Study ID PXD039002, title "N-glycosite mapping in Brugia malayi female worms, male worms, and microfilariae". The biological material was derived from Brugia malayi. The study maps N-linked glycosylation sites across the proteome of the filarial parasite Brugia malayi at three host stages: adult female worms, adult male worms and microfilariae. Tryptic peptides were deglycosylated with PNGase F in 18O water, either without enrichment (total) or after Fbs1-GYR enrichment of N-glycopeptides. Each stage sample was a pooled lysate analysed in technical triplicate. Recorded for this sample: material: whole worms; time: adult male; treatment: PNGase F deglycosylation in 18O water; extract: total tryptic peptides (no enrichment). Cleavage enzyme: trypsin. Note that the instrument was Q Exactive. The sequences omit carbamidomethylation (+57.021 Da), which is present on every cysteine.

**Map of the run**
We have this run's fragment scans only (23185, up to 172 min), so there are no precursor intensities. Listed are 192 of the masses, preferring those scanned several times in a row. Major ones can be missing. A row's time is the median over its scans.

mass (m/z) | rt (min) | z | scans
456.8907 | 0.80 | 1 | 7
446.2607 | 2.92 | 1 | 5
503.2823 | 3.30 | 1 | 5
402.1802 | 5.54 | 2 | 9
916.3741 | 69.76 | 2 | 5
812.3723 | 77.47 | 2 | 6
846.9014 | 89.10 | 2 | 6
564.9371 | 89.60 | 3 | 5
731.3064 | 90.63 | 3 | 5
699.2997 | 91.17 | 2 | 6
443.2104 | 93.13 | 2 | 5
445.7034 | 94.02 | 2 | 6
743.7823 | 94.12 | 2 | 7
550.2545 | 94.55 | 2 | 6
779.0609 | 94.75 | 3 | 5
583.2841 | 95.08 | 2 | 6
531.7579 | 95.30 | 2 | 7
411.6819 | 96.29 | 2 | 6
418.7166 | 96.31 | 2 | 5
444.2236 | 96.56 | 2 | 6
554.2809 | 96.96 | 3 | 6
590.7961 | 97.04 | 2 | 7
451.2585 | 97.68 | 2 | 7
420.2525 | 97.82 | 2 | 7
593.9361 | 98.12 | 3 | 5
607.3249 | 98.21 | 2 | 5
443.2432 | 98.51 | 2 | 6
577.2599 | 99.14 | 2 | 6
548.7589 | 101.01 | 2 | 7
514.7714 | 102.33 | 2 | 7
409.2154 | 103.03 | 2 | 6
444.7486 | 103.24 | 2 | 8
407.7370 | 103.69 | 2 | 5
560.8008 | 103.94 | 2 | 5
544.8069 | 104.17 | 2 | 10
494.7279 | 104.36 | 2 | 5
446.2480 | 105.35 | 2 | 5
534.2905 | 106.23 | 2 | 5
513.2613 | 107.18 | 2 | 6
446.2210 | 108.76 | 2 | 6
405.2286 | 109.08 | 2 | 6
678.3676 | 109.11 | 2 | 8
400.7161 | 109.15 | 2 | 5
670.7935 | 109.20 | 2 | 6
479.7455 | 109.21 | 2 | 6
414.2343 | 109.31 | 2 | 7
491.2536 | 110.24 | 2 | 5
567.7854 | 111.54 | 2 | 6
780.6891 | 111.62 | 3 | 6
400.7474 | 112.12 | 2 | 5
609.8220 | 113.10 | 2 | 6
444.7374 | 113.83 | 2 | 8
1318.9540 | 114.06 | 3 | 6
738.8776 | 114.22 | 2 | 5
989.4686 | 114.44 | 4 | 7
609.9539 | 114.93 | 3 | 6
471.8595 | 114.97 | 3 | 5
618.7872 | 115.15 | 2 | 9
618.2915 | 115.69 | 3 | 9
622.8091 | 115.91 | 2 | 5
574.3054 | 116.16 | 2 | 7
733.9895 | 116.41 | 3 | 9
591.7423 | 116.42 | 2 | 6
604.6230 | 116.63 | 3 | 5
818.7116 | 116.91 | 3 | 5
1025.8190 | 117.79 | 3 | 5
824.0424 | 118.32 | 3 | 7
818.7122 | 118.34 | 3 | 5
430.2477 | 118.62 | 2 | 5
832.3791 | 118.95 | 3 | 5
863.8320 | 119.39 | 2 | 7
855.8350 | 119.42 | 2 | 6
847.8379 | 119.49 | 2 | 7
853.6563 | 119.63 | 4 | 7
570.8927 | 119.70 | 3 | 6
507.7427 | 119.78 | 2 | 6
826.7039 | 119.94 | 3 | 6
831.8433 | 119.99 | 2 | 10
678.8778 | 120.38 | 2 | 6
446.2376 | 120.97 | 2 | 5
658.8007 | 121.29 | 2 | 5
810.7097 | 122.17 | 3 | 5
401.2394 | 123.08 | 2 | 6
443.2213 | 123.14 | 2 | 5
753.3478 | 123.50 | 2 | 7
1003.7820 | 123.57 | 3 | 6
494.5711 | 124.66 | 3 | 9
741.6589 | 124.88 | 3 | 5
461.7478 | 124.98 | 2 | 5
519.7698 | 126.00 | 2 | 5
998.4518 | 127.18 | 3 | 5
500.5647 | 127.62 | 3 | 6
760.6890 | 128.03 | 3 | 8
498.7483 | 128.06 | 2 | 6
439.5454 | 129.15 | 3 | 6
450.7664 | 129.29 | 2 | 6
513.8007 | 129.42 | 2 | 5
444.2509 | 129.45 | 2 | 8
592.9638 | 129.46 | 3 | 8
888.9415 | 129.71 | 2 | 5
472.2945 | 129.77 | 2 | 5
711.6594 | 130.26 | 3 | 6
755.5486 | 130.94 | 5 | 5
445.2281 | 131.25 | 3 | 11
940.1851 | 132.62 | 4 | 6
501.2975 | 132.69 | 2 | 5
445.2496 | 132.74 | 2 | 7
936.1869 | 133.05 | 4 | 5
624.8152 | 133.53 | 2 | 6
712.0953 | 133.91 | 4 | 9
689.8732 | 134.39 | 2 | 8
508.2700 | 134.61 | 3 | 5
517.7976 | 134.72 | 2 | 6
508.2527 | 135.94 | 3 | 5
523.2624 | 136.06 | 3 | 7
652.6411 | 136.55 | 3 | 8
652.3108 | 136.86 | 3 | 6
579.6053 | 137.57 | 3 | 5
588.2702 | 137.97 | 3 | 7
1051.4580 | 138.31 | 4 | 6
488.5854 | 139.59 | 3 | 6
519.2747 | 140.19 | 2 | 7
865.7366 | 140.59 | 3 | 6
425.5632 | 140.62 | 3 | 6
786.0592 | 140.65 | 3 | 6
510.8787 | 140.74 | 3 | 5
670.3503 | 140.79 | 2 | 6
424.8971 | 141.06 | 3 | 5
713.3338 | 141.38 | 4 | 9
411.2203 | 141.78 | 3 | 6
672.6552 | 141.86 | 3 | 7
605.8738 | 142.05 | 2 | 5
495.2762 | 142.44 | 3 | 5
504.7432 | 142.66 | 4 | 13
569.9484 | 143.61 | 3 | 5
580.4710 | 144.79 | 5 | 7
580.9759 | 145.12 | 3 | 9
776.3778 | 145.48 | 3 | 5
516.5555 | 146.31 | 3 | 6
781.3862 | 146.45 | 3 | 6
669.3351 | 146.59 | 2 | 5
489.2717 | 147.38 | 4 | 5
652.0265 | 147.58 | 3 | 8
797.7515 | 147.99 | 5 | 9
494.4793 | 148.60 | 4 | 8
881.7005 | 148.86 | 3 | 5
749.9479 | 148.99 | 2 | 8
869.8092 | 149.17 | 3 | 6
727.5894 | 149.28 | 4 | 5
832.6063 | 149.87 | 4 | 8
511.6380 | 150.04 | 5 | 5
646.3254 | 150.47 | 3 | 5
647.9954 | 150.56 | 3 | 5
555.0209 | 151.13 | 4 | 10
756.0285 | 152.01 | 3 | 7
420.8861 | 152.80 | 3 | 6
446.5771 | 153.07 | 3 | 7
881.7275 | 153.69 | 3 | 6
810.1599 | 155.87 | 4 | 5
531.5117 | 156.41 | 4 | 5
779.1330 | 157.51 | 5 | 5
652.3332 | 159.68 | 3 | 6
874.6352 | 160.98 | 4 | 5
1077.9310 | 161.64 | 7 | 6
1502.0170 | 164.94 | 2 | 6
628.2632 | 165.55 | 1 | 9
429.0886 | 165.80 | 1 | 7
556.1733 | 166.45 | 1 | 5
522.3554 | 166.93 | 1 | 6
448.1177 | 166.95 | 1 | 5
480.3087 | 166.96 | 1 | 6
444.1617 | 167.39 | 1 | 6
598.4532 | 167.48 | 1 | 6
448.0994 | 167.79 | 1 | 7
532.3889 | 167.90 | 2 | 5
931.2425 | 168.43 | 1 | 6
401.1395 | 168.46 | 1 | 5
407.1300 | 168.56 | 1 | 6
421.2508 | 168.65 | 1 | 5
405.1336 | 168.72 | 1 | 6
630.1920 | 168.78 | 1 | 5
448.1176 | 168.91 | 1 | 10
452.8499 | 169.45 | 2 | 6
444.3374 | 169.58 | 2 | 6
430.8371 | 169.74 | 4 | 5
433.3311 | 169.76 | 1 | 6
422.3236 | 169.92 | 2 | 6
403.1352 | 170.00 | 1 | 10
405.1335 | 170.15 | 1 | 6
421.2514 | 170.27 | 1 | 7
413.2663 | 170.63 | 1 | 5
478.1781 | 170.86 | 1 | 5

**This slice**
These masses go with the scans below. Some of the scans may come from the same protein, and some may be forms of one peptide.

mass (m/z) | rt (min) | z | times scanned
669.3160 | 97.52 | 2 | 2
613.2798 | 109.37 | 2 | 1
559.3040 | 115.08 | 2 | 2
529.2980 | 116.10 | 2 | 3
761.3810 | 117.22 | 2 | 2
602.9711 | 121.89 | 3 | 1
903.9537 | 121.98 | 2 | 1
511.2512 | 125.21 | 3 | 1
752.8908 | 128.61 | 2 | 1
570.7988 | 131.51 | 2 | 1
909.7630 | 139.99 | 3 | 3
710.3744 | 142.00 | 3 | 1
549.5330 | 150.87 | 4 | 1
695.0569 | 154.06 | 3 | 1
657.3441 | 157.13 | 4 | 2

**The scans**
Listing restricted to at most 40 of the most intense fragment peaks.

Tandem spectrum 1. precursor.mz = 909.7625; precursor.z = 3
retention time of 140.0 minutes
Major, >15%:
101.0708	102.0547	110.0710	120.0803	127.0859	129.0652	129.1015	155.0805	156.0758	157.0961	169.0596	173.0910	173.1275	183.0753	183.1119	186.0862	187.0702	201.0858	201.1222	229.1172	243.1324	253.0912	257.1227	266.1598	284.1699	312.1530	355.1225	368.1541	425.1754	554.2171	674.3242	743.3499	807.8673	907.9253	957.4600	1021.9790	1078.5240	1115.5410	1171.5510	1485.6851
Ions assigned: y2 +HK at 284.17, y5 +FQD at 674.32, y9 at 1115.54, y13 at 1485.69, y13^2+ at 743.35, y14^2+ +E at 807.87, y16^2+ +TV at 907.93, y17^2+ +V at 957.46, y18^2+ +E at 1021.98, y19^2+ +L at 1078.52, y21^2+ +GE at 1171.55, b2 +EA at 201.09, y1-H2O at 129.10, y2-H2O at 266.16, b2-H2O at 183.08, b4-H2O at 368.15, b5-H2O at 425.18, b6-H2O at 554.22, a1 at 102.05, a2 at 173.09, internal-GP-CO at 127.09, internal-AG at 129.07, internal-GP at 155.08, internal-GE-H2O at 169.06, internal-VT-CO at 173.13, internal-VT-H2O at 183.11, internal-GQ at 186.09, internal-GE at 187.07, internal-VT at 201.12, internal-EV at 229.12, internal-EL at 243.13, internal-DH at 253.09, internal-AGQ at 257.12, immonium Q at 101.07, immonium H at 110.07, immonium F at 120.08
First choice: EAGQGELEVTVEGPSEAELQFQDHK
Assignment confidence: 90%
Alternatives: none found

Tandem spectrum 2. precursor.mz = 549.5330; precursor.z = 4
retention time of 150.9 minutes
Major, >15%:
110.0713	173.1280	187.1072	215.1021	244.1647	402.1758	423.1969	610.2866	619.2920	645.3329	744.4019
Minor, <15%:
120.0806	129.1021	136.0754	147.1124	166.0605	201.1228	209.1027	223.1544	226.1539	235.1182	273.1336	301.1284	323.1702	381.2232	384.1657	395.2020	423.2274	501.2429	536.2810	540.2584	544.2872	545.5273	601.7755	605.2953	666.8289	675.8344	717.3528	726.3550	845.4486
Ions assigned: y1 +K at 147.11, y2 +P at 244.16, y3 +H at 381.22, y4 +Y at 544.29, y5 +T at 645.33, y5^2+ at 323.17, y6 +V at 744.40, y7 +T at 845.45, y7^2+ at 423.23, b2 +DV at 215.10, b4 +AH at 423.20, b5 +I at 536.28, b10^2+ at 540.26, b12^2+ +GT at 619.29, b13^2+ +I at 675.83, b14^2+ +T at 726.36, y1-H2O at 129.10, y2-H2O at 226.15, b12-H2O^2+ at 610.29, b13-H2O^2+ at 666.83, b14-H2O^2+ at 717.35, a2 at 187.11, a4 at 395.20, internal-TV-CO at 173.13, internal-TV at 201.12, internal-AH at 209.10, internal-HP at 235.12, internal-YH-CO at 273.13, internal-YH at 301.13, internal-TYH-H2O at 384.17, internal-TYH at 402.18, internal-VTYH at 501.24, immonium H at 110.07, immonium Y at 136.08
First choice: DVAHIKDNADGTITVTYHPK
Assignment confidence: 99%
Alternatives: none found

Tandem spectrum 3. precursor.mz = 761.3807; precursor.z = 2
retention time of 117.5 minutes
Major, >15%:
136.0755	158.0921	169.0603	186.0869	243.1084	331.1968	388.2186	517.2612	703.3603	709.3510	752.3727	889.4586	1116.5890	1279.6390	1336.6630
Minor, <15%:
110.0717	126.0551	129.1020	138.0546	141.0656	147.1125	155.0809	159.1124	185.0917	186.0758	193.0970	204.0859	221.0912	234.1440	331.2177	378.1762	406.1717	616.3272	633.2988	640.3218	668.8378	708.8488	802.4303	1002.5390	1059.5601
Ions assigned: y1 +K at 147.11, y2 +S at 234.14, y3 +P at 331.20, y4 +G at 388.22, y5 +E at 517.26, y6 +V at 616.33, y7 +S at 703.36, y8 +V at 802.43, y9 +S at 889.46, y10 +L at 1002.54, y11 +G at 1059.56, y12 +G at 1116.59, y13 +Y at 1279.64, y13^2+ at 640.32, y14 +G at 1336.66, y14^2+ at 668.84, b2 +NA at 186.09, b3 +G at 243.11, b4 +Y at 406.17, b7 +GGL at 633.30, y1-H2O at 129.10, b2-NH3 at 169.06, a2 at 158.09, a4 at 378.18, precursor-H2O^2+ at 752.37, internal-GP at 155.08, internal-PS at 185.09, internal-GY-CO at 193.10, internal-GY at 221.09, immonium Y at 136.08
First choice: NAGYGGLSVSVEGPSK
Assignment confidence: 99%
Alternatives: none found

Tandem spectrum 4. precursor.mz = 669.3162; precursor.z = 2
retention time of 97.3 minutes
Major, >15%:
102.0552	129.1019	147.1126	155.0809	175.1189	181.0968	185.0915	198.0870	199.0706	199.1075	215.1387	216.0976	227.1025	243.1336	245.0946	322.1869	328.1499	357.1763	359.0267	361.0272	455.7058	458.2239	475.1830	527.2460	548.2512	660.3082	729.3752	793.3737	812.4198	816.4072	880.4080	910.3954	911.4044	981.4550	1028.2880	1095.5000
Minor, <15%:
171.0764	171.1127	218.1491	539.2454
Ions assigned: y1 +K at 147.11, y2 +A at 218.15, y7 at 793.37, y8 +S at 880.41, y9 +T at 981.46, y10 +N at 1095.50, y10^2+ at 548.25, b2 +LE at 243.13, b3 +N at 357.18, b4 +T at 458.22, y1-H2O at 129.10, y7-CH4SO at 729.38, y8-CH4SO at 816.41, y10-H2O^2+ at 539.25, b5-H2O at 527.25, a2 at 215.14, precursor-H2O^2+ at 660.31, internal-SP at 185.09, internal-NT-H2O at 198.09, internal-NT at 216.10, internal-PM(+15.99) at 245.09, internal-PM(+15.99)ET at 475.18, immonium E at 102.06
First choice: LENTSPM(+15.99)ETTAK
Assignment confidence: 99%
Alternatives: none found

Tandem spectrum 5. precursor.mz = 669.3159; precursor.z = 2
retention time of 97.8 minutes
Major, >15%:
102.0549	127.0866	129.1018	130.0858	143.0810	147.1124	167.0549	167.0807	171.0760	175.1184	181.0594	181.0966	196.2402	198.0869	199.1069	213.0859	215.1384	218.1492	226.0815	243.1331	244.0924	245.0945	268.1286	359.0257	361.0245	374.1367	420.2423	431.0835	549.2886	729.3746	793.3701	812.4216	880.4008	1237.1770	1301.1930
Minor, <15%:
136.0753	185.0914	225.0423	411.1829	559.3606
The same precursor as scan 4. Shared peaks include scan 4's b2, y1, y2, y7 and y8.
Ions assigned: y1 +K at 147.11, y2 +A at 218.15, y4 +TT at 420.24, y5 +E at 549.29, y7 +PM(+15.99) at 793.37, y8 +S at 880.40, b2 +LE at 243.13, y1-H2O at 129.10, y1-NH3 at 130.09, y7-CH4SO at 729.37, a2 at 215.14, internal-PM(+15.99)E at 374.14, immonium E at 102.05
First choice: LENTSPM(+15.99)ETTAK
Assignment confidence: 99%
Alternatives: none found

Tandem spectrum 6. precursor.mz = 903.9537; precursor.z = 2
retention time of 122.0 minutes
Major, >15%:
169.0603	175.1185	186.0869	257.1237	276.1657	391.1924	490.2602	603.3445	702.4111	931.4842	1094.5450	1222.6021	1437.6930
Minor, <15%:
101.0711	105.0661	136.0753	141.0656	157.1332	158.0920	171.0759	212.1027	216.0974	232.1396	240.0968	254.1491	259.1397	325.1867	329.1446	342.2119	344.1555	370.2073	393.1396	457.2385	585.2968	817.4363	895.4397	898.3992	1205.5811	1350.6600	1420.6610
Ions assigned: y1 +R at 175.12, y2 +T at 276.17, y3 +D at 391.19, y4 +V at 490.26, y5 +I at 603.34, y6 +V at 702.41, y7 +D at 817.44, y8 +N at 931.48, y9 +Y at 1094.55, y10 +Q at 1222.60, y11 +Q at 1350.66, y12 +S at 1437.69, b2 +AN at 186.09, b3 +A at 257.12, b4 +I at 370.21, b5 +S at 457.24, b6 +Q at 585.30, y2-NH3 at 259.14, y10-NH3 at 1205.58, y12-NH3 at 1420.66, b2-NH3 at 169.06, b3-NH3 at 240.10, a2 at 158.09, a4 at 342.21, precursor-NH3^2+ at 895.44, internal-SQ at 216.10, internal-NDV at 329.14, internal-SQQ at 344.16, internal-YND at 393.14, immonium Q at 101.07, immonium Y at 136.08
First choice: ANAISQQYNDVIVDTR
Assignment confidence: 99%
Alternatives: none found

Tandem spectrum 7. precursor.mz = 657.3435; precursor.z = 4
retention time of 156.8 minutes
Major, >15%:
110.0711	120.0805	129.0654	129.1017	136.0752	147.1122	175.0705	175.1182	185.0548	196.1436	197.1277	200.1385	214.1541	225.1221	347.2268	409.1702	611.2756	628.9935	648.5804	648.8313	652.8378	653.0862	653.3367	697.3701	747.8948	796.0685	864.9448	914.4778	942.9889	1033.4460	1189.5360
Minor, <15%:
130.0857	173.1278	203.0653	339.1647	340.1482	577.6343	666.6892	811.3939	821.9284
Ions assigned: y1 +K at 147.11, y3 +TV at 347.23, y12^2+ at 697.37, y13^2+ +T at 747.89, y15^2+ +SF at 864.94, y16^2+ +V at 914.48, y17^2+ +G at 942.99, y17^3+ at 628.99, y18^3+ +I at 666.69, y1-H2O at 129.10, y1-NH3 at 130.09, b2-NH3 at 225.12, b3-H2O at 339.16, b3-NH3 at 340.15, b6-H2O at 611.28, a2 at 214.15, precursor-H2O^4+ at 652.84, precursor-NH3^4+ at 653.09, internal-DS-CO at 175.07, internal-DS-H2O at 185.05, internal-DS at 203.07, immonium H at 110.07, immonium F at 120.08, precursor-NH3^4+ iso1 at 653.34
First choice: QIDSANIGVSFTPREEGEHLVTVK
Assignment confidence: 90%
Alternatives: none found

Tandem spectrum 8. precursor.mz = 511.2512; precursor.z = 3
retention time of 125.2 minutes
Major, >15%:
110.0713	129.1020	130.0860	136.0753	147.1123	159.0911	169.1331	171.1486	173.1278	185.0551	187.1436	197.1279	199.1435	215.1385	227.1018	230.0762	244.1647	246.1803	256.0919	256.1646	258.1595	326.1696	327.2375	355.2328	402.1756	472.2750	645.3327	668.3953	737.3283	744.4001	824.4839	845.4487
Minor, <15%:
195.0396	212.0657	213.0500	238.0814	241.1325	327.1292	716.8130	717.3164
Relative to scan 2, the neutral mass is about 663.37 Da lighter. Recurring here: that scan's y1, y2, y5, y6 and y7.
Ions assigned: y1 +K at 147.11, y2 +P at 244.16, y5 +TYH at 645.33, y6 +V at 744.40, y7 +T at 845.45, b2 +DN at 230.08, y1-H2O at 129.10, y1-NH3 at 130.09, b2-H2O at 212.07, b2-NH3 at 213.05, internal-TYH at 402.18, immonium H at 110.07, immonium Y at 136.08
First choice: DNADGTITVTYHPK
Assignment confidence: 90%
Alternatives: none found
Likely also present: VVGVPVPEVK [z=2] - b2 at 199.14, y2 at 246.18, b3 at 256.16, b4 at 355.23, y4 at 472.28, y6 at 668.40, y8 at 824.48

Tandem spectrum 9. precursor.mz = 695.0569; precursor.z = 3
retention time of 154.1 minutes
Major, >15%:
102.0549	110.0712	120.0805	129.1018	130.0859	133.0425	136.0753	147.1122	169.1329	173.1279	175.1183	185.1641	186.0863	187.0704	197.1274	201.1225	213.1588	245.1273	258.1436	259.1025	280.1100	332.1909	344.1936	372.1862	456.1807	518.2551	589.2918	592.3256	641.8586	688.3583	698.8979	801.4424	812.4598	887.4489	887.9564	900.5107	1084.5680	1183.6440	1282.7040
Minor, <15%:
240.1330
Ions assigned: y1 +K at 147.11, y3 +GQ at 332.19, y5 +GE at 518.26, y6 +A at 589.29, y7 +V at 688.36, y8 +I at 801.44, y9 +V at 900.51, b2 +LS at 201.12, b3 +G at 258.14, b4 +N at 372.19, b11 at 1084.57, b12 +V at 1183.64, b12^2+ at 592.33, b13 +V at 1282.70, b13^2+ at 641.86, y1-H2O at 129.10, y1-NH3 at 130.09, b3-H2O at 240.13, a2 at 173.13, a4 at 344.19, internal-PV-CO at 169.13, internal-VI-CO at 185.16, internal-GQ at 186.09, internal-GE at 187.07, internal-PV at 197.13, internal-VI at 213.16, internal-PF at 245.13, internal-SGN at 259.10, immonium E at 102.05, immonium F at 120.08
First choice: LSGNPVKGSPFVVIVAGEGQK
Assignment confidence: 99%
Alternatives: none found

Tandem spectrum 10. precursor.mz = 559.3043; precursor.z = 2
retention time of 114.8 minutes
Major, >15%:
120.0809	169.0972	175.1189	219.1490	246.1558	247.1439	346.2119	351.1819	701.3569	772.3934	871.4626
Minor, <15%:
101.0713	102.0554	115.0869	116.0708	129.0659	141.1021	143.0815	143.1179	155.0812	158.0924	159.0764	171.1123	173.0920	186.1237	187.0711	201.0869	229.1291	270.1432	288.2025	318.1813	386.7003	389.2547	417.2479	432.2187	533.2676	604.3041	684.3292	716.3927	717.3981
Ions assigned: y1 +R at 175.12, y2 +A at 246.16, y4 +GE at 432.22, y5 +T at 533.27, y6 +A at 604.30, y7 +P at 701.36, y7^2+ at 351.18, y8 +A at 772.39, y8^2+ at 386.70, y9 +V at 871.46, b2 +VF at 247.14, b3 +V at 346.21, b4 +A at 417.25, y1-NH3 at 158.09, y7-NH3 at 684.33, a2 at 219.15, a4 at 389.25, internal-AP-CO at 141.10, internal-VA-CO at 143.12, internal-AT-H2O at 155.08, internal-TG at 159.08, internal-AP at 169.10, internal-VA at 171.11, internal-AT at 173.09, internal-GE at 187.07, internal-EA at 201.09, internal-PAT at 270.14, internal-FVA at 318.18, immonium E at 102.06, immonium F at 120.08
First choice: VFVAPATGEAR
Assignment confidence: 99%
Alternatives: none found

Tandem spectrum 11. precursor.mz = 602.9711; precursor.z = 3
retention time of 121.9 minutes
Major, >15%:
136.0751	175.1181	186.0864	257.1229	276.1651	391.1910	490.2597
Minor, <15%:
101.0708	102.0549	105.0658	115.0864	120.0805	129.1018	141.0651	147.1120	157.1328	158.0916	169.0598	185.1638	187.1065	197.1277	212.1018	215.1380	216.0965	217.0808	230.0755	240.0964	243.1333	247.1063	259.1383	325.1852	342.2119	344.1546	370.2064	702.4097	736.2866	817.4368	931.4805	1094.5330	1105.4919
Same neutral mass as scan 6, at another charge and at about the same time. Recurring here: that scan's y1, y2, y3, y4, y6, y7, y8 and y9.
Ions assigned: y1 +R at 175.12, y2 +T at 276.17, y3 +D at 391.19, y4 +V at 490.26, y6 +VI at 702.41, y7 +D at 817.44, y8 +N at 931.48, y9 +Y at 1094.53, b2 +AN at 186.09, b3 +A at 257.12, b4 +I at 370.21, b10 at 1105.49, y2-NH3 at 259.14, b2-NH3 at 169.06, b3-NH3 at 240.10, a2 at 158.09, a4 at 342.21, internal-SQ at 216.10, internal-DT at 217.08, internal-ND at 230.08, internal-SQQ at 344.15, immonium Q at 101.07, immonium Y at 136.08
First choice: ANAISQQYNDVIVDTR
Assignment confidence: 99%
Alternatives: none found

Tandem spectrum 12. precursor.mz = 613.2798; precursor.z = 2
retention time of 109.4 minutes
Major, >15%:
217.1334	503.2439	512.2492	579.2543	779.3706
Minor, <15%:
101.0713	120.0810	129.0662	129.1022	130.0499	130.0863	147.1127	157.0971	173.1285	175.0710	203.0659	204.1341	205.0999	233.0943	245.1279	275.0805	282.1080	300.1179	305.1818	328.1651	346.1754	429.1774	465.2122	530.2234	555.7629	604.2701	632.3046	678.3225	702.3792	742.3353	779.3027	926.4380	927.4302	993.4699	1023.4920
Ions assigned: y1 +K at 147.11, y2 +G at 204.13, y3 +T at 305.18, y4 +C at 465.21, y5 +N at 579.25, y6 +V at 678.32, y7 +T at 779.37, y8 +F at 926.44, y9 +P at 1023.49, y9^2+ at 512.25, y10^2+ +S at 555.76, b2 +DS at 203.07, b3 +P at 300.12, y1-H2O at 129.10, y1-NH3 at 130.09, y9-H2O^2+ at 503.24, b3-H2O at 282.11, b4-H2O at 429.18, b5-H2O at 530.22, a2 at 175.07, precursor-H2O^2+ at 604.27, internal-PF-CO at 217.13, internal-PF at 245.13, internal-NC at 275.08, internal-PFT-H2O at 328.17, internal-PFT at 346.18, immonium F at 120.08
First choice: DSPFTVNCTGK
Assignment confidence: 99%
Alternatives: none found

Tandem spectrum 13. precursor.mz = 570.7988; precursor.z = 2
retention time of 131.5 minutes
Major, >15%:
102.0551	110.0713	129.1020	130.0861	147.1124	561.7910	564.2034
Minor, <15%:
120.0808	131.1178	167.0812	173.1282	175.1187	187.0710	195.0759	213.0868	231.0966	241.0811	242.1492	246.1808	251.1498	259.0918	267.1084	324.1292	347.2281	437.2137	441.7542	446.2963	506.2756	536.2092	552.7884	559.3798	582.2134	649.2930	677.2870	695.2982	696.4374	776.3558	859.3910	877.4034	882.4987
Ions assigned: y1 +K at 147.11, y2 +V at 246.18, y3 +T at 347.23, y4 +V at 446.30, y5 +L at 559.38, y6 +H at 696.44, y8 +GE at 882.50, y8^2+ at 441.75, y9^2+ +E at 506.28, b2 +EE at 259.09, b5 +GEH at 582.21, b6 +L at 695.30, y1-H2O at 129.10, y1-NH3 at 130.09, b2-H2O at 241.08, b5-H2O at 564.20, b6-H2O at 677.29, b7-H2O at 776.36, b8-H2O at 877.40, a1 at 102.06, a2 at 231.10, precursor-H2O^2+ at 561.79, internal-EG at 187.07, internal-HL at 251.15, internal-EH at 267.11, internal-GEH at 324.13, internal-GEHL at 437.21, immonium H at 110.07
First choice: EEGEHLVTVK
Assignment confidence: 99%
Alternatives: none found

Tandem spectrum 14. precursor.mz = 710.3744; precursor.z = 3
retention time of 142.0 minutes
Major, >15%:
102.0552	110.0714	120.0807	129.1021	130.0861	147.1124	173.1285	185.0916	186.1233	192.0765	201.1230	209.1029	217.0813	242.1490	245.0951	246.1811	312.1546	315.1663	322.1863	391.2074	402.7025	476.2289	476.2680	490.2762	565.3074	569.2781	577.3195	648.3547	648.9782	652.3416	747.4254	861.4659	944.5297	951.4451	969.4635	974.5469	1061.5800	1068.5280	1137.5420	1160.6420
Ions assigned: y1 +K at 147.11, y2 +V at 246.18, y4 +TE at 476.27, y5 +T at 577.32, y6 +A at 648.35, y7 +V at 747.43, y8 +N at 861.47, y9 +L at 974.55, y10 +S at 1061.58, y11 +V at 1160.64, b2 +AH at 209.10, b3 +L at 322.19, b6 +SVG at 565.31, b7 +S at 652.34, b10 +TSE at 969.46, b11 +V at 1068.53, y1-H2O at 129.10, y1-NH3 at 130.09, b4-H2O at 391.21, b5-H2O at 490.28, b10-H2O at 951.45, b10-H2O^2+ at 476.23, b12-H2O at 1137.54, b12-H2O^2+ at 569.28, internal-LS-CO at 173.13, internal-LS at 201.12, internal-SE at 217.08, internal-SLN at 315.17, immonium E at 102.06, immonium H at 110.07
First choice: AHLSVGSTSEVSLNVATTEVK
Assignment confidence: 99%
Alternatives: none found

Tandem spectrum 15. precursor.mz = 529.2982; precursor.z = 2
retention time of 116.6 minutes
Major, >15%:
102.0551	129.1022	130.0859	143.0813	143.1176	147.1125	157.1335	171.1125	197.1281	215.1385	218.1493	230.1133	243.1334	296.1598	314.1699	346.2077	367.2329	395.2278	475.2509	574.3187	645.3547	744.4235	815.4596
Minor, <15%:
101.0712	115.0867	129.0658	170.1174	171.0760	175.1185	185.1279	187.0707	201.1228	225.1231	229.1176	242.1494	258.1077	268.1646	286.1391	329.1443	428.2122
Ions assigned: y1 +K at 147.11, y2 +A at 218.15, y4 +GA at 346.21, y5 +E at 475.25, y6 +V at 574.32, y7 +A at 645.35, y8 +V at 744.42, y9 +A at 815.46, b2 +EL at 243.13, b3 +A at 314.17, y1-H2O at 129.10, y1-NH3 at 130.09, y2-NH3 at 201.12, b2-H2O at 225.12, b3-H2O at 296.16, b4-H2O at 395.23, a1 at 102.06, a2 at 215.14, internal-GA-CO at 101.07, internal-AA-CO at 115.09, internal-GA at 129.07, internal-AA at 143.08, internal-AV-CO at 143.12, internal-LA-CO at 157.13, internal-AV at 171.11, internal-LA at 185.13, internal-EG at 187.07, internal-VE at 229.12, internal-AVA at 242.15, internal-EGA at 258.11, internal-VEG at 286.14, internal-EGAA at 329.14
First choice: ELAVAVEGAAK
Assignment confidence: 99%
Alternatives: none found

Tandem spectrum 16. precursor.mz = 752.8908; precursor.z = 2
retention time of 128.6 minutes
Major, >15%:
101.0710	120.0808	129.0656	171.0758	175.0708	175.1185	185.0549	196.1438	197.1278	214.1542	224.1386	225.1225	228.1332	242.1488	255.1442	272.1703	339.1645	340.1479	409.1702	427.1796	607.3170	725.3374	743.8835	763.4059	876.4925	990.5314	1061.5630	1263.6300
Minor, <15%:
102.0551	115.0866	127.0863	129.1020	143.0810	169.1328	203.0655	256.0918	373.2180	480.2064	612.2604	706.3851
Ions assigned: y1 +R at 175.12, y2 +P at 272.17, y3 +T at 373.22, y5 +SF at 607.32, y6 +V at 706.39, y7 +G at 763.41, y8 +I at 876.49, y9 +N at 990.53, y10 +A at 1061.56, y12 +DS at 1263.63, b2 +QI at 242.15, y2-NH3 at 255.14, b2-H2O at 224.14, b2-NH3 at 225.12, b3-H2O at 339.16, b3-NH3 at 340.15, b4-NH3 at 427.18, b6-NH3 at 612.26, b7-NH3 at 725.34, a1 at 101.07, a2 at 214.15, precursor-H2O^2+ at 743.88, internal-DS-CO at 175.07, internal-DS-H2O at 185.05, internal-DS at 203.07, internal-NI at 228.13, immonium F at 120.08
First choice: QIDSANIGVSFTPR
Assignment confidence: 99%
Alternatives: none found

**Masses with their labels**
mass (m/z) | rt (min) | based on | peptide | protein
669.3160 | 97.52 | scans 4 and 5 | LENTSPM(+15.99)ETTAK | Bm6990 (A0A1U7F3R9)
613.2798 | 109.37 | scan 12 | DSPFTVNCTGK | Bm6990 (A0A1U7F3R9)
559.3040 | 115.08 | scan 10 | VFVAPATGEAR | Bm6990 (A0A1U7F3R9)
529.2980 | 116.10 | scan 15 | ELAVAVEGAAK | Bm6990 (A0A1U7F3R9)
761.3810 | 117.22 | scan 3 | NAGYGGLSVSVEGPSK | Bm6990 (A0A1U7F3R9)
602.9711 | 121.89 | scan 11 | ANAISQQYNDVIVDTR | Bm6990 (A0A1U7F3R9)
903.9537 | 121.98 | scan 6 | ANAISQQYNDVIVDTR | Bm6990 (A0A1U7F3R9)
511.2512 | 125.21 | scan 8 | DNADGTITVTYHPK | Bm6990 (A0A1U7F3R9)
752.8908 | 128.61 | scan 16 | QIDSANIGVSFTPR | Bm6990 (A0A1U7F3R9)
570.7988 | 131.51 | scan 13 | EEGEHLVTVK | Bm6990 (A0A1U7F3R9)
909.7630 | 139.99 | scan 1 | EAGQGELEVTVEGPSEAELQFQDHK | Bm6990 (A0A1U7F3R9)
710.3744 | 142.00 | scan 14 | AHLSVGSTSEVSLNVATTEVK | Bm6990 (A0A1U7F3R9)
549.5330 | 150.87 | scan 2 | DVAHIKDNADGTITVTYHPK | Bm6990 (A0A1U7F3R9)
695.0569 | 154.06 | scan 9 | LSGNPVKGSPFVVIVAGEGQK | Bm6990 (A0A1U7F3R9)
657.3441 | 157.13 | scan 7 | QIDSANIGVSFTPREEGEHLVTVK | Bm6990 (A0A1U7F3R9)

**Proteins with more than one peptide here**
- Scans 1, 2, 3, 4, 5, 6, 7, 8, 9, 10, 11, 12, 13, 14, 15 and 16: 14 peptides of Bm6990 (Bm6990, A0A1U7F3R9). These scans cover residues 1360-1379, 1441-1451, 1482-1502, 1504-1524, 1544-1567, 1601-1632, 1670-1680, 1711-1722, 1810-1834 and 1868-1878 of its 2187 residues.